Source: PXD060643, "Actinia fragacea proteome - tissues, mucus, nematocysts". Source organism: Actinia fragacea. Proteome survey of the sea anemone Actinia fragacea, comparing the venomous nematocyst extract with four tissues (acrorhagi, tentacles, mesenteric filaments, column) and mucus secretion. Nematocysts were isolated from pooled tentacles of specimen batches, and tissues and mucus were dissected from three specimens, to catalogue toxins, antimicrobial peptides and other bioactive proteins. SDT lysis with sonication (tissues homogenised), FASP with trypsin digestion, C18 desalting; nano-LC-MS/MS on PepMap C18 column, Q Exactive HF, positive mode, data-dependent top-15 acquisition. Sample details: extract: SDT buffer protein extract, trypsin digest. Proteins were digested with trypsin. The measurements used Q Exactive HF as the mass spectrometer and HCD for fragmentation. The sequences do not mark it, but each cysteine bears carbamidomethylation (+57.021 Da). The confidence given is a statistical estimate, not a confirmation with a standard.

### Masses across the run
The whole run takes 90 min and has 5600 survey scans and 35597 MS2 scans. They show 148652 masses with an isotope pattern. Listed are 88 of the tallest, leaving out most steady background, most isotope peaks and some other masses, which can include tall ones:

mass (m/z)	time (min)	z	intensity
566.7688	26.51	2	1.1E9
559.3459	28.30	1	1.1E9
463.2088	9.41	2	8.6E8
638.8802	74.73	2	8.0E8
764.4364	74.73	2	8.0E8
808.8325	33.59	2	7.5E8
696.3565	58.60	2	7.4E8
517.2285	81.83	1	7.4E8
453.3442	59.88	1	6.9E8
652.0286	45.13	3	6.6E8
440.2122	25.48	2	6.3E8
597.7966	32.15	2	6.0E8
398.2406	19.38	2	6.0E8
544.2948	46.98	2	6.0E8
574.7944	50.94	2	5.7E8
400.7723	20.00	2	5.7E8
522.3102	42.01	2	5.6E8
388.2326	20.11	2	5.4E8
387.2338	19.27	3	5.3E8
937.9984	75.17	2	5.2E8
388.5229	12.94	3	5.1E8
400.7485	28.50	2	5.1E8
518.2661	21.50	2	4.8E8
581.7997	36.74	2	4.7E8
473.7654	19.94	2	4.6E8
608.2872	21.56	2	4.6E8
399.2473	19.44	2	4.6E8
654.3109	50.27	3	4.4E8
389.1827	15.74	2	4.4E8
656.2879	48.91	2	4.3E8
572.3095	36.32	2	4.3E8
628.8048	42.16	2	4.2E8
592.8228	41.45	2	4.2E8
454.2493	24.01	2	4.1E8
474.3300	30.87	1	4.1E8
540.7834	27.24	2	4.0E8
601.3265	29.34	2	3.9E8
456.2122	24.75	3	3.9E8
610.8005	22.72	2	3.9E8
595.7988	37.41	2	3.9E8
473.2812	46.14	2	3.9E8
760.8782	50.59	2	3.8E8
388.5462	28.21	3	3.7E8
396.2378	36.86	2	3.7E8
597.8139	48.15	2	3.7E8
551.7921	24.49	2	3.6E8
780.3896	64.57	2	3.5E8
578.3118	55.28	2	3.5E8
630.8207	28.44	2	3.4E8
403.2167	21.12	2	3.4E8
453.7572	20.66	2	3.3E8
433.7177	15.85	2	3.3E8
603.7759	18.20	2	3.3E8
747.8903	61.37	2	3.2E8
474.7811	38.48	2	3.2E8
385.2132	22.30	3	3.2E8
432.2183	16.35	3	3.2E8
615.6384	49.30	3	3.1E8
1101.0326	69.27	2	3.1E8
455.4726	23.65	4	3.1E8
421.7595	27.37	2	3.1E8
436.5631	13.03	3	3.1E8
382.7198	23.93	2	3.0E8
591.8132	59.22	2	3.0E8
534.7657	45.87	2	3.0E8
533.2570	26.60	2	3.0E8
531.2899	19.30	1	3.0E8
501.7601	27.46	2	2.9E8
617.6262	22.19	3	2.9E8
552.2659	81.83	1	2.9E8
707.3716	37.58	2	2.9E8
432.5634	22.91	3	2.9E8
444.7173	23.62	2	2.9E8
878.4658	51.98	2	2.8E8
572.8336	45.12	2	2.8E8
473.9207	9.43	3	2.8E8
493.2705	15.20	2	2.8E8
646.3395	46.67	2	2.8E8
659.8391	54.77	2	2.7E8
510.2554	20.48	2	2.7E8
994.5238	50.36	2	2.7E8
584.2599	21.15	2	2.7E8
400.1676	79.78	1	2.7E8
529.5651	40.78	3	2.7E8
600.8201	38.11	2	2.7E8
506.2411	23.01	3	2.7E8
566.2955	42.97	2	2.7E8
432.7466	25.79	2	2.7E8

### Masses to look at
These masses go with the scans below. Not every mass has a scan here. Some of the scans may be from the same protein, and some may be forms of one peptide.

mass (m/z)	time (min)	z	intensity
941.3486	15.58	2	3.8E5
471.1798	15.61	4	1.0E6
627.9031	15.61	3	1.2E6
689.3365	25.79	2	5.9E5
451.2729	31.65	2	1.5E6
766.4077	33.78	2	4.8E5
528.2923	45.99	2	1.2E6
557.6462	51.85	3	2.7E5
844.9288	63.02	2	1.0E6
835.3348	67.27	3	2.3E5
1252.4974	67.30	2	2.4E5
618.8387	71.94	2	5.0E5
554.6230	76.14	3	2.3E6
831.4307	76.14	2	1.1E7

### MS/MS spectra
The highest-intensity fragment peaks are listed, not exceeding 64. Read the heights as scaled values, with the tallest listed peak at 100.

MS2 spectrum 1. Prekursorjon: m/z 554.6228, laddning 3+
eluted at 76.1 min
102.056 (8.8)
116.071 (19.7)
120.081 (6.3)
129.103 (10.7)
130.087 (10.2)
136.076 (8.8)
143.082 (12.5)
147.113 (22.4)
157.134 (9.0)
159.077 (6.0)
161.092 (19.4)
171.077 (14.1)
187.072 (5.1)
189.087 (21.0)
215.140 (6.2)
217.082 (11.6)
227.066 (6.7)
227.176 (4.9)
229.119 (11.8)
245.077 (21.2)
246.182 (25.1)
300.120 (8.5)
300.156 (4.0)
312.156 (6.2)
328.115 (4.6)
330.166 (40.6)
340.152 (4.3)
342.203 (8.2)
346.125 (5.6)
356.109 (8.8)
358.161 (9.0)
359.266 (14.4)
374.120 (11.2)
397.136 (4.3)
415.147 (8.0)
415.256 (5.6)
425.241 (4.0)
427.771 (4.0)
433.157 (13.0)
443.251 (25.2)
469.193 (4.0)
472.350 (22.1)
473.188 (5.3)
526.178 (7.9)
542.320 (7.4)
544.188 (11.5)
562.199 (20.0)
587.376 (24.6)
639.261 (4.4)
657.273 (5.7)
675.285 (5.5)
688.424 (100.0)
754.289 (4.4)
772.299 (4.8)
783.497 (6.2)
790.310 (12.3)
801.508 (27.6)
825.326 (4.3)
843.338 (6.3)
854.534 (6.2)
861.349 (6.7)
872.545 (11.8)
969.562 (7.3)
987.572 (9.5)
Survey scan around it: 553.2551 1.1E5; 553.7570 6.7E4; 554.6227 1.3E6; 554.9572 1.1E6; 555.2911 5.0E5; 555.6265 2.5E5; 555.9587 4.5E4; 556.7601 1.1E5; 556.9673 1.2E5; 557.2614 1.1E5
Best hit: STEDELDALTDLLVK (very high, 99%)
From: Zyxin (LOC116286839, A0A6P8H1K7, Actinia tenebrosa)
Peak assignments:
102.056	immonium E
129.103	y1-H2O
130.087	y1-NH3
147.113	y1
159.077	internal DA-CO
161.092	a2
171.077	b2-H2O
187.072	internal DA
189.087	b2
215.140	internal LT
217.082	internal TD
227.066	internal ED-H2O
227.176	internal LL
229.119	internal LD
245.077	internal ED
246.182	y2
300.120	b3-H2O
300.156	internal LDA
312.156	internal LTD-H2O
328.115	internal TED-H2O
330.166	internal LTD
340.152	internal DEL-H2O
342.203	internal DLL
346.125	internal TED
356.109	internal EDE-H2O
358.161	internal DEL
359.266	y3
374.120	internal EDE
415.147	b4-H2O
427.771	y8-H2O 2+
433.157	b4
443.251	internal LTDL
472.350	y4
473.188	internal DELD
542.320	y10-NH3 2+
544.188	b5-H2O
562.199	b5
587.376	y5
657.273	b6-H2O
675.285	b6
688.424	y6
772.299	b7-H2O
783.497	y7-H2O
790.310	b7
801.508	y7
843.338	b8-H2O
854.534	y8-H2O
861.349	b8
872.545	y8
969.562	y9-H2O
987.572	y9

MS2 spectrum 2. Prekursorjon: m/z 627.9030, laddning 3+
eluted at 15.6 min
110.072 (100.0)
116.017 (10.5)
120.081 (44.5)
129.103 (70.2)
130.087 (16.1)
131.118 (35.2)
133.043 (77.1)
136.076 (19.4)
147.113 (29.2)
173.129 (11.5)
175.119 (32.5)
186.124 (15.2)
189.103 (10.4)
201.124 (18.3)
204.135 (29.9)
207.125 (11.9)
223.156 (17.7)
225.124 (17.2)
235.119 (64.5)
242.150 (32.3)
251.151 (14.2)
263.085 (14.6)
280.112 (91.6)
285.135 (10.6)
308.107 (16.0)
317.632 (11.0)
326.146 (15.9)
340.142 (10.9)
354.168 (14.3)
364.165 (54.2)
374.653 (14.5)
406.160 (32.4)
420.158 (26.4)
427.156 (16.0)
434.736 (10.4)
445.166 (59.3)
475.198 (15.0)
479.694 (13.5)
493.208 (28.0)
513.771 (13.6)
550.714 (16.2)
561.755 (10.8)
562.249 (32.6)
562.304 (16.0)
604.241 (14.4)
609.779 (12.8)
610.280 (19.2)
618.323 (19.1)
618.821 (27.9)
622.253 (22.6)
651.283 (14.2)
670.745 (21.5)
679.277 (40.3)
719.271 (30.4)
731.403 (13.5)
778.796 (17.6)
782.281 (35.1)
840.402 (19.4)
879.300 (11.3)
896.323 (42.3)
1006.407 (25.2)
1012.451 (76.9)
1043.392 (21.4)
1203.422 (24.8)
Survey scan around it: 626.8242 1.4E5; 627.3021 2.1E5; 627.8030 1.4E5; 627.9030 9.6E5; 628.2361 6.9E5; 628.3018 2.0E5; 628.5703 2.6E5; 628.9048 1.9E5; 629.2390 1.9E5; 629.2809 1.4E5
Best hit: CFHPHCFNCEECGK (very high, 99%)
From: Zyxin (LOC116286839, A0A6P8H1K7, Actinia tenebrosa)
Peak assignments:
110.072	immonium H
120.081	immonium F
129.103	y1-H2O
130.087	y1-NH3
133.043	a1
147.113	y1
186.124	y2-H2O
204.135	y2
207.125	internal HP-CO
235.119	internal HP
280.112	a2
285.135	internal FH
308.107	b2
340.142	b5 2+
364.165	y3
420.158	b6 2+
427.156	b3-H2O
445.166	b3
475.198	y4-H2O
493.208	y4
550.714	b8 2+
604.241	y5-H2O
622.253	y5
651.283	a5
670.745	y10 2+
679.277	b5
719.271	y11 2+
778.796	y12-H2O 2+
782.281	y6
879.300	y7-NH3
896.323	y7
1043.392	y8
1203.422	y9

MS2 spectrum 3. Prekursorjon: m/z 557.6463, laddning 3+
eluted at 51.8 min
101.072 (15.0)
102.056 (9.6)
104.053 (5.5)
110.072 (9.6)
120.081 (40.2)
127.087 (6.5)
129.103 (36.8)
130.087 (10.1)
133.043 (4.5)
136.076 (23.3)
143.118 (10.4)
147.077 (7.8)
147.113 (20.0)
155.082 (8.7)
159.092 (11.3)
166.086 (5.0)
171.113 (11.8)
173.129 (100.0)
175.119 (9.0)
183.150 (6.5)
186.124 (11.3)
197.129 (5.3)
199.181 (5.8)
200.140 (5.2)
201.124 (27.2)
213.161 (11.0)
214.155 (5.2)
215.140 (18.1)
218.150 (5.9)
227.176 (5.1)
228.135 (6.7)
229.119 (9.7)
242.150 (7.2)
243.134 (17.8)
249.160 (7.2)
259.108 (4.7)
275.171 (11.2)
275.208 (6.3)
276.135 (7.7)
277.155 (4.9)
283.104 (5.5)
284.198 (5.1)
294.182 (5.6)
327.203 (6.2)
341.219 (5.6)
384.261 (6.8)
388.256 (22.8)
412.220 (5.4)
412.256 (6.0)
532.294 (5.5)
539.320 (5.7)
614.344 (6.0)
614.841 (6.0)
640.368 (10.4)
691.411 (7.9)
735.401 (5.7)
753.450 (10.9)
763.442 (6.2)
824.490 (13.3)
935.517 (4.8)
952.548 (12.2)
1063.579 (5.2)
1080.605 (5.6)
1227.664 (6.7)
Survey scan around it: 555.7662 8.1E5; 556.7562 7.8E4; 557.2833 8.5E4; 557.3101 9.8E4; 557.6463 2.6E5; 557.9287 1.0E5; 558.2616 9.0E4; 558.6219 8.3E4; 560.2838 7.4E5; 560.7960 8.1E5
Best hit: SLLEFQQALTTYKK at M+1 (very high, 99%)
From: 26S proteasome non-ATPase regulatory subunit 11A-like (LOC116290977, A0A6P8HG69, Actinia tenebrosa)
Peak assignments:
101.072	immonium Q
102.056	immonium E
120.081	immonium F
129.103	y1-H2O
130.087	y1-NH3
136.076	immonium Y
147.113	y1
173.129	a2
197.129	internal LT-H2O
199.181	internal LL-CO
201.124	b2
215.140	internal LT
227.176	internal LL
243.134	internal LE
275.208	y2
276.135	internal FQ
532.294	y9-NH3 2+
539.320	y4
614.344	y10 2+
614.841	y10 2+ iso1
640.368	y5
735.401	y12 2+
753.450	y6
824.490	y7
935.517	y8-NH3
952.548	y8
1063.579	y9-NH3
1080.605	y9

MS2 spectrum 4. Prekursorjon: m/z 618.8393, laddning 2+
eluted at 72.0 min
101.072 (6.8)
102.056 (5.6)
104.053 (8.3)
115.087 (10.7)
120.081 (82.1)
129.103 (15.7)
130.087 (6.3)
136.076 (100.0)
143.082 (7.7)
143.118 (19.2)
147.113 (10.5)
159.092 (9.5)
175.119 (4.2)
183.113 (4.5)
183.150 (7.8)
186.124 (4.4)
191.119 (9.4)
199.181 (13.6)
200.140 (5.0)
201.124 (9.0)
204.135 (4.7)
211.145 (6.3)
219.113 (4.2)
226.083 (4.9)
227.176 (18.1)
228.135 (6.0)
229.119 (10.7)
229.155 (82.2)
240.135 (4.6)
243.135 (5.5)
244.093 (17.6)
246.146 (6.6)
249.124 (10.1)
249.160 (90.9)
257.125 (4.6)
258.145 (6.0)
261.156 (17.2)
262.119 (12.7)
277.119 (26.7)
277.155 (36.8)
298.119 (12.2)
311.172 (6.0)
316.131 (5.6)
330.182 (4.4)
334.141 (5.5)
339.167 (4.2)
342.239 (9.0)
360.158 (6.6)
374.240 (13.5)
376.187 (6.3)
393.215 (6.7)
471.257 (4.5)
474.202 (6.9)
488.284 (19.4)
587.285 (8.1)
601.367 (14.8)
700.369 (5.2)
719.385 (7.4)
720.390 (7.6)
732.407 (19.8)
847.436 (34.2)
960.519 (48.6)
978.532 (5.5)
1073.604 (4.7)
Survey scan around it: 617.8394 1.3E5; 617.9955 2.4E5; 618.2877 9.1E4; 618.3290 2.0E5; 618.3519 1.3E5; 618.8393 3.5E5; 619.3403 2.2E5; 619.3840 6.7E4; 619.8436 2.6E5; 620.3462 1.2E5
Best hit: YLIDMLNIGGK (very high, 99%)
From: Enhancer of mRNA-decapping protein 4-like isoform X1 (LOC116289775, A0A6P8H813, Actinia tenebrosa)
Peak assignments:
104.053	immonium M
129.103	y1-H2O
130.087	y1-NH3
136.076	immonium Y
147.113	y1
186.124	y2-H2O
199.181	internal LI-CO
200.140	internal LN-CO
201.124	internal ID-CO
204.135	y2
227.176	internal LI
228.135	internal LN
229.119	internal ID
249.160	a2
261.156	y3
277.155	b2
360.158	internal IDM
374.240	y4
471.257	y5-NH3
474.202	internal DMLN
488.284	y5
601.367	y6
732.407	y7
847.436	y8
960.519	y9
1073.604	y10

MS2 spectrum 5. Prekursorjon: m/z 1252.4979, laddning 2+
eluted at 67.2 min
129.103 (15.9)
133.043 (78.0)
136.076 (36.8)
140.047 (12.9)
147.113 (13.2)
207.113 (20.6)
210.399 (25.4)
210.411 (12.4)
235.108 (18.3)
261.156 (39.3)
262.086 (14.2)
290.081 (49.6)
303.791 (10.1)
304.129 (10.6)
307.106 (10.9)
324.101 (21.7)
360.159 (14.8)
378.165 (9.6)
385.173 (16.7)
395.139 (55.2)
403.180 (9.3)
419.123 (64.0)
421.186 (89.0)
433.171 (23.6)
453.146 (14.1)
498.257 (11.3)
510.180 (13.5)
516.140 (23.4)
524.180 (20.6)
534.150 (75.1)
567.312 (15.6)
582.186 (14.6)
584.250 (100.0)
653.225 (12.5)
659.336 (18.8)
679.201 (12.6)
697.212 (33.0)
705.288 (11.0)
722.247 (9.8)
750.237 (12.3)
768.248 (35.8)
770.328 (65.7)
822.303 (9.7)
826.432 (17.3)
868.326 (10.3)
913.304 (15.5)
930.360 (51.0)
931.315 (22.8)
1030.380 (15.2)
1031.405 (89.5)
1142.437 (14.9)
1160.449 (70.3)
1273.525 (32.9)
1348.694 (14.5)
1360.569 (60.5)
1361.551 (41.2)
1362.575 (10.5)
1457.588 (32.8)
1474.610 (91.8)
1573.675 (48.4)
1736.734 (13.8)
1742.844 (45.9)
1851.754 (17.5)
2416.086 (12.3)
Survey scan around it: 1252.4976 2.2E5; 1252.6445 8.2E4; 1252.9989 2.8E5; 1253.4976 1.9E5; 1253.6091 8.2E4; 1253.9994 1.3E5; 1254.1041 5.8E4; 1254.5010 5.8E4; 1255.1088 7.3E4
Best hit: AYCEEDYVNSLETCWYCNK (very high, 99%)
From: Zyxin (LOC116286839, A0A6P8H1K7, Actinia tenebrosa)
Peak assignments:
129.103	y1-H2O
133.043	immonium C(cam)
136.076	immonium Y
147.113	y1
207.113	a2
235.108	b2
261.156	y2
262.086	internal TC
290.081	internal CE
324.101	internal YC
378.165	internal DYV
395.139	b3
419.123	internal CEE
421.186	y3
453.146	internal YCE
510.180	internal CWY
524.180	b4
534.150	internal CEED
582.186	internal YCEE
584.250	y4
653.225	b5
750.237	b6-H2O
768.248	b6
770.328	y5
913.304	b7-H2O
930.360	y6
931.315	b7
1030.380	b8
1031.405	y7
1142.437	y8-H2O
1160.449	y8
1273.525	y9
1360.569	y10
1457.588	y11-NH3
1474.610	y11
1573.675	y12
1736.734	y13
1851.754	y14

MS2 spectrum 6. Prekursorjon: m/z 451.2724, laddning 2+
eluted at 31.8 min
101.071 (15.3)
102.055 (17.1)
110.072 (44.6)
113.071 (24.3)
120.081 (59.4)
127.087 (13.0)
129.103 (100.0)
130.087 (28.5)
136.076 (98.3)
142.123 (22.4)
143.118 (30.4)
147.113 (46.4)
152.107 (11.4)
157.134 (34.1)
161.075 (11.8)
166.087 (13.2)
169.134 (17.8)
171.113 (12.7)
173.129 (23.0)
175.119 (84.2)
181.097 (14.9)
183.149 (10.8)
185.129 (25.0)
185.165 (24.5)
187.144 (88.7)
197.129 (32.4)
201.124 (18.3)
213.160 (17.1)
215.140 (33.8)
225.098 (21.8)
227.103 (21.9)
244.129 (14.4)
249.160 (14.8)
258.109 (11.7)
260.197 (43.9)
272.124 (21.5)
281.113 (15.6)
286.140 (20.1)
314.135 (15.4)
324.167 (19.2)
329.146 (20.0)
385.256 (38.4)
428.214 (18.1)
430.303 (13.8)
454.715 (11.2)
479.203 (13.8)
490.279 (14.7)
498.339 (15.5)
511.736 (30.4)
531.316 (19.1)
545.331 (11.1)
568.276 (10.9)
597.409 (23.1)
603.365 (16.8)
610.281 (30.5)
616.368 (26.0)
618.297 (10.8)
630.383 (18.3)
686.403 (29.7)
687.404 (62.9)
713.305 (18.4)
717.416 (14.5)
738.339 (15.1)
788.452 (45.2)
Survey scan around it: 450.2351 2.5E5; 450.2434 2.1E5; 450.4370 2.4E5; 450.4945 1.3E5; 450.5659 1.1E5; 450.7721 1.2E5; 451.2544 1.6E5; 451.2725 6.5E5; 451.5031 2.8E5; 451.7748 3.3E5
Best hit: LTAADAVLK (very high, 99%)
From: Enhancer of mRNA-decapping protein 4-like isoform X1 (LOC116289775, A0A6P8H813, Actinia tenebrosa)
Peak assignments:
129.103	y1-H2O
130.087	y1-NH3
147.113	y1
187.144	a2
197.129	b2-H2O
215.140	b2
244.129	internal TAA
258.109	internal AAD
260.197	y2
286.140	internal DAV
329.146	internal AADA
430.303	y4
545.331	y5
616.368	y6
687.404	y7
788.452	y8

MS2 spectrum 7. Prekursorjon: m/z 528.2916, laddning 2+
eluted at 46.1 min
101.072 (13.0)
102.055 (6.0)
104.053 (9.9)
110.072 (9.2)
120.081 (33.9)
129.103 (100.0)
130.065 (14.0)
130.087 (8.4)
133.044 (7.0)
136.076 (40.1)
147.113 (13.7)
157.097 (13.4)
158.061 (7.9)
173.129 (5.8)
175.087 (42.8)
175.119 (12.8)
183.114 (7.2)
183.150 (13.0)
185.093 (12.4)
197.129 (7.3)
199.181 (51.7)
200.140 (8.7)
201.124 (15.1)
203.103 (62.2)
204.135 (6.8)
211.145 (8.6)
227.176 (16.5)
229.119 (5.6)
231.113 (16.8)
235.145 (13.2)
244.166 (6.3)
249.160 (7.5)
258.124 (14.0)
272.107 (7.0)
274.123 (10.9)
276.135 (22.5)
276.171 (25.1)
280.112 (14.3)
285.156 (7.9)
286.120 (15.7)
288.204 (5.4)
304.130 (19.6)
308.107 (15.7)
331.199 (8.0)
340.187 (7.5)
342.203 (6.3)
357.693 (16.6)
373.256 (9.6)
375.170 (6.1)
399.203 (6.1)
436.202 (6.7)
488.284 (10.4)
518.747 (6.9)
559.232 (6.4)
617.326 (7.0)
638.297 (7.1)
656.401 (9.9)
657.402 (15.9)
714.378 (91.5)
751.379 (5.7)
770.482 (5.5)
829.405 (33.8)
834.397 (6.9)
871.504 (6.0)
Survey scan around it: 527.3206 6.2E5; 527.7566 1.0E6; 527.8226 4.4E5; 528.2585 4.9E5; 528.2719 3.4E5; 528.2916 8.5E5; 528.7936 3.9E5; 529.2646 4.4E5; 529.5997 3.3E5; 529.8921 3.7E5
Best hit: LLDPEDVVR (very high, 99%)
From: Dystrophin-like (LOC116295253, A0A6P8HTY3, Actinia tenebrosa)
Peak assignments:
102.055	immonium E
175.119	y1
199.181	a2
227.176	b2
342.203	b3
357.693	y6 2+
373.256	y3
488.284	y4
617.326	y5
714.378	y6
829.405	y7

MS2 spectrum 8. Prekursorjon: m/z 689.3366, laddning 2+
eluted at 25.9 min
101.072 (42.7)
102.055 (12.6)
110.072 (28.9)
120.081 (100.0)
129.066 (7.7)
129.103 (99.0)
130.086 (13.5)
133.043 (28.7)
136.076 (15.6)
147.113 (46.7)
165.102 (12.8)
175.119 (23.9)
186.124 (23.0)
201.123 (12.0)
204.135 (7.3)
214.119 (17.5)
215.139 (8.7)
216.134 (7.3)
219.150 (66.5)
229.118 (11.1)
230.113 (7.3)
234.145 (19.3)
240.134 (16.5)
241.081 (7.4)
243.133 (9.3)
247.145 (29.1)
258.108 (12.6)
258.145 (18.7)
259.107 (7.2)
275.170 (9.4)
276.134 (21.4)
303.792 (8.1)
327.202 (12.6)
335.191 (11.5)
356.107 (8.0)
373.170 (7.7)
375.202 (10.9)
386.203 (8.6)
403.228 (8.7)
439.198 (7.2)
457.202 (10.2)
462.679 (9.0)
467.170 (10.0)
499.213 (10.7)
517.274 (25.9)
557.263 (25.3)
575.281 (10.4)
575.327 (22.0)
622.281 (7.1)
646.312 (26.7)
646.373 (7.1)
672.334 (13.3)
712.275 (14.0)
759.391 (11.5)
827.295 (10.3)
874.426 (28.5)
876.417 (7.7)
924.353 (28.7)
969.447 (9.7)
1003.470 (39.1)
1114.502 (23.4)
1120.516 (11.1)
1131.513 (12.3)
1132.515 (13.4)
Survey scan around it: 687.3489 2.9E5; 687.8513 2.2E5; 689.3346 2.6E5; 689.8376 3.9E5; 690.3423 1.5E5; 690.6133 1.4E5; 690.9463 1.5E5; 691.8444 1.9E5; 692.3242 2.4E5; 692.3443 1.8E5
Best hit: VFQEDLENQQK (very high, 99%)
From: Dystrophin-like (LOC116295253, A0A6P8HTY3, Actinia tenebrosa)
Peak assignments:
101.072	immonium Q
102.055	immonium E
120.081	immonium F
129.103	y1-H2O
130.086	y1-NH3
147.113	y1
201.123	internal DL-CO
215.139	internal LE-CO
219.150	a2
229.118	internal DL
230.113	internal QE-CO
243.133	internal LE
247.145	b2
258.108	internal QE
258.145	y2-NH3
275.170	y2
276.134	internal FQ
375.202	b3
386.203	y3-NH3
403.228	y3
517.274	y4
557.263	y9-H2O 2+
646.312	y5
759.391	y6
874.426	y7
1003.470	y8
1114.502	y9-NH3
1131.513	y9
1132.515	y9 iso1

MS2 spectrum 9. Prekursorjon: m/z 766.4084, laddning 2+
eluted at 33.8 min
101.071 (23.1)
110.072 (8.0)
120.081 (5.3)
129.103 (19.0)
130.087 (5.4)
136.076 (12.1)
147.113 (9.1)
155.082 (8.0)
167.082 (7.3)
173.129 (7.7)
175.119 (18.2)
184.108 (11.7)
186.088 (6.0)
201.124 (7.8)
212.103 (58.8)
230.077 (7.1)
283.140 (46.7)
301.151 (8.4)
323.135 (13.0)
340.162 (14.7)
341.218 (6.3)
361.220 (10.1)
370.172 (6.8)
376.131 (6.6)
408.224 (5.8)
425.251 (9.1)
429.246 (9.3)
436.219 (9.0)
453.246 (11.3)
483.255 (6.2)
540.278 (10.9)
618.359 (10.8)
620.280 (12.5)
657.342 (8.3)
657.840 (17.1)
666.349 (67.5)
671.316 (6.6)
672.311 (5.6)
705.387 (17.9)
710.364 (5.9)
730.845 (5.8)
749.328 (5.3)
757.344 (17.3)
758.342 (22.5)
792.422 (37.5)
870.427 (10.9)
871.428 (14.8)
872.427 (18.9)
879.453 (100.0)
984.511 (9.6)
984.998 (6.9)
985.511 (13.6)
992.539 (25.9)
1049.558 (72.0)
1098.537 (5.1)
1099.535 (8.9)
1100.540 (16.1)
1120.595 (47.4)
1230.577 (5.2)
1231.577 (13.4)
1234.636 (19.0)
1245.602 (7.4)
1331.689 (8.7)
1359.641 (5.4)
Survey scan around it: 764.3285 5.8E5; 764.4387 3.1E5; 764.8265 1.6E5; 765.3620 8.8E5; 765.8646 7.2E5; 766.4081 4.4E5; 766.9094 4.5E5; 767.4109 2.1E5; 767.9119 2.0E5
Best hit: LSPNAGLSSSGTVSVR (very high, 99%)
From: Dystrophin-like (LOC116295253, A0A6P8HTY3, Actinia tenebrosa)
Peak assignments:
173.129	a2
175.119	y1
184.108	internal PN-CO
186.088	internal NA
201.124	b2
212.103	internal PN
283.140	internal PNA
340.162	internal PNAG
361.220	y3
370.172	internal SPNA
453.246	internal PNAGL
483.255	b5
540.278	b6
618.359	y6
657.342	y14-H2O 2+
657.840	y14-NH3 2+
666.349	y14 2+
705.387	y7
792.422	y8
879.453	y9
992.539	y10
1049.558	y11
1120.595	y12
1234.636	y13
1331.689	y14
Apparently also in the isolation window: ATQMDIIHAENMR, charge 2, m/z 765.36; its peaks: b3 301.151, y5 620.280, y6 757.344, y7 870.427, y9 1098.537

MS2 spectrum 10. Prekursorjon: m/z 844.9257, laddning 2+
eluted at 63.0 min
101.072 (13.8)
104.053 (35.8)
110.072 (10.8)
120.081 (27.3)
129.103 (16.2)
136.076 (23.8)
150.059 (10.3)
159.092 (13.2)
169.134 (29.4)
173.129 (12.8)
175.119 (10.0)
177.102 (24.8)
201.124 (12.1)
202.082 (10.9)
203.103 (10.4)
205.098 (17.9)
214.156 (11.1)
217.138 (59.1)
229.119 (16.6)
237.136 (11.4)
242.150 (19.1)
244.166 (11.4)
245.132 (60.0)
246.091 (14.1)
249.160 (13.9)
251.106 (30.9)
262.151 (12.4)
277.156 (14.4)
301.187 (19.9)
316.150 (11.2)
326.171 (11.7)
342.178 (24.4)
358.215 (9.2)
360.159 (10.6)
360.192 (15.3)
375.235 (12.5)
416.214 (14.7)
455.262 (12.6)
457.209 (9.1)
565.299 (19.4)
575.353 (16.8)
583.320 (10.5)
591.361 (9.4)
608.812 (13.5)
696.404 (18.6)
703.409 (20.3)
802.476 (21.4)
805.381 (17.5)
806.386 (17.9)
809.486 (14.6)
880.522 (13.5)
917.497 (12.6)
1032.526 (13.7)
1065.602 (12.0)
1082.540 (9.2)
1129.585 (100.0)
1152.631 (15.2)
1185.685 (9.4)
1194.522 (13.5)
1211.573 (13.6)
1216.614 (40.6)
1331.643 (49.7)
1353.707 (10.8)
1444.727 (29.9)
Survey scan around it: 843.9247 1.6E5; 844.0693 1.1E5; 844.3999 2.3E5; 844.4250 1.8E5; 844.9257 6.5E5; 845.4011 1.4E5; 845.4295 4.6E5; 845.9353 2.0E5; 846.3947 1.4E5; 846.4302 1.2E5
Best hit: IMLDSPDDVQSIISR (high, 90%)
From: 26S proteasome non-ATPase regulatory subunit 11A-like (LOC116290977, A0A6P8HG69, Actinia tenebrosa)
Peak assignments:
101.072	immonium Q
104.053	immonium M
173.129	internal SI-CO
175.119	y1
201.124	internal SI
217.138	a2
229.119	internal LD
245.132	b2
262.151	y2
316.150	internal LDS
358.215	b3
360.159	internal MLD
375.235	y3
565.299	y10 2+
575.353	y5
608.812	y11 2+
703.409	y6
802.476	y7
917.497	y8
1032.526	y9
1129.585	y10
1216.614	y11
1331.643	y12
1444.727	y13

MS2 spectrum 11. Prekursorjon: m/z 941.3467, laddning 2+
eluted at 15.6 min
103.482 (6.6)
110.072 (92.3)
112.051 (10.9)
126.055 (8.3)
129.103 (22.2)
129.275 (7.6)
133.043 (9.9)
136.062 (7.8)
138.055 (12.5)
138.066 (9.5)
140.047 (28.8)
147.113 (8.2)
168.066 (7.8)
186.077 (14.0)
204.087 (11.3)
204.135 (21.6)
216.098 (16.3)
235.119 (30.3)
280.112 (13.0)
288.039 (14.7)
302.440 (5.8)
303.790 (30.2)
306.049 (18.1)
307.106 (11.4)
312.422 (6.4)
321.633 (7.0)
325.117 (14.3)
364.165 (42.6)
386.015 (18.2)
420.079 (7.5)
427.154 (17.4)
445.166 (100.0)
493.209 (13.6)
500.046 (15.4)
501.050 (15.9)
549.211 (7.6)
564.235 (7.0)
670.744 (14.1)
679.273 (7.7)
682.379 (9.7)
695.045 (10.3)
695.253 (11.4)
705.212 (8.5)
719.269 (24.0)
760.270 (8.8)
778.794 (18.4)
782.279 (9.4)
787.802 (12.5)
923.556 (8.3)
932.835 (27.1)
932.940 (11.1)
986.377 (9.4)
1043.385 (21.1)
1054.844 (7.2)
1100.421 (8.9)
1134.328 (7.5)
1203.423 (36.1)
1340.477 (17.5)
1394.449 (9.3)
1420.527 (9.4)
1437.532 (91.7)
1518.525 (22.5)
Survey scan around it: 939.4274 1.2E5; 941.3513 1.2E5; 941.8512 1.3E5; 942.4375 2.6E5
The same neutral mass as scan 2, at another charge and at about the same time. The peaks in common include scan 2's y2, y3, y4, y6, y8, y9, y10 2+ and y11 2+.
Best hit: CFHPHCFNCEECGK (high, 90%)
From: Zyxin (LOC116286839, A0A6P8H1K7, Actinia tenebrosa)
Peak assignments:
110.072	immonium H
129.103	y1-H2O
133.043	a1
147.113	y1
204.135	y2
235.119	internal HP
280.112	a2
364.165	y3
427.154	b3-H2O
445.166	b3
493.209	y4
670.744	y10 2+
679.273	b5
695.253	b10 2+
719.269	y11 2+
778.794	y12-H2O 2+
782.279	y6
787.802	y12 2+
932.835	parent-NH3 2+
986.377	b7
1043.385	y8
1100.421	b8
1203.423	y9
1340.477	y10
1420.527	y11-NH3
1437.532	y11
1518.525	b11

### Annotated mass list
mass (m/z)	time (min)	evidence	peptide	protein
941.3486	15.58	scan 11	CFHPHCFNCEECGK	Zyxin (A0A6P8H1K7)
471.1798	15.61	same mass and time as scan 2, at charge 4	CFHPHCFNCEECGK	Zyxin (A0A6P8H1K7)
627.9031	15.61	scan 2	CFHPHCFNCEECGK	Zyxin (A0A6P8H1K7)
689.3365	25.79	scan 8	VFQEDLENQQK	Dystrophin-like (A0A6P8HTY3)
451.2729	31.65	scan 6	LTAADAVLK	Enhancer of mRNA-decapping protein 4-like isoform X1 (A0A6P8H813)
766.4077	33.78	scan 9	LSPNAGLSSSGTVSVR	Dystrophin-like (A0A6P8HTY3)
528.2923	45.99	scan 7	LLDPEDVVR	Dystrophin-like (A0A6P8HTY3)
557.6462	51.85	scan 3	SLLEFQQALTTYKK at M+1	26S proteasome non-ATPase regulatory subunit 11A-like (A0A6P8HG69)
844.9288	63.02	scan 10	IMLDSPDDVQSIISR	26S proteasome non-ATPase regulatory subunit 11A-like (A0A6P8HG69)
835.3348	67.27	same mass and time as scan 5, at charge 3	AYCEEDYVNSLETCWYCNK	Zyxin (A0A6P8H1K7)
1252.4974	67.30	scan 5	AYCEEDYVNSLETCWYCNK	Zyxin (A0A6P8H1K7)
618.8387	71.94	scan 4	YLIDMLNIGGK	Enhancer of mRNA-decapping protein 4-like isoform X1 (A0A6P8H813)
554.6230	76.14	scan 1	STEDELDALTDLLVK	Zyxin (A0A6P8H1K7)
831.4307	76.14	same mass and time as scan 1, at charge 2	STEDELDALTDLLVK	Zyxin (A0A6P8H1K7)

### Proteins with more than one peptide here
- Scans 1, 2, 5 and 11: 3 peptides of Zyxin (LOC116286839, A0A6P8H1K7, Actinia tenebrosa). These scans cover residues 73-87, 148-166 and 179-192 of its 305 residues.
- Scans 3 and 10: 2 peptides of 26S proteasome non-ATPase regulatory subunit 11A-like (LOC116290977, A0A6P8HG69, Actinia tenebrosa). These scans cover residues 284-298 and 323-336 of its 447 residues.
- Scans 4 and 6: 2 peptides of Enhancer of mRNA-decapping protein 4-like isoform X1 (LOC116289775, A0A6P8H813, Actinia tenebrosa). These scans cover residues 11-21 and 1023-1031 of its 1347 residues.
- Scans 7, 8 and 9: 3 peptides of Dystrophin-like (LOC116295253, A0A6P8HTY3, Actinia tenebrosa). These scans cover residues 221-229, 248-263 and 543-553 of its 3862 residues.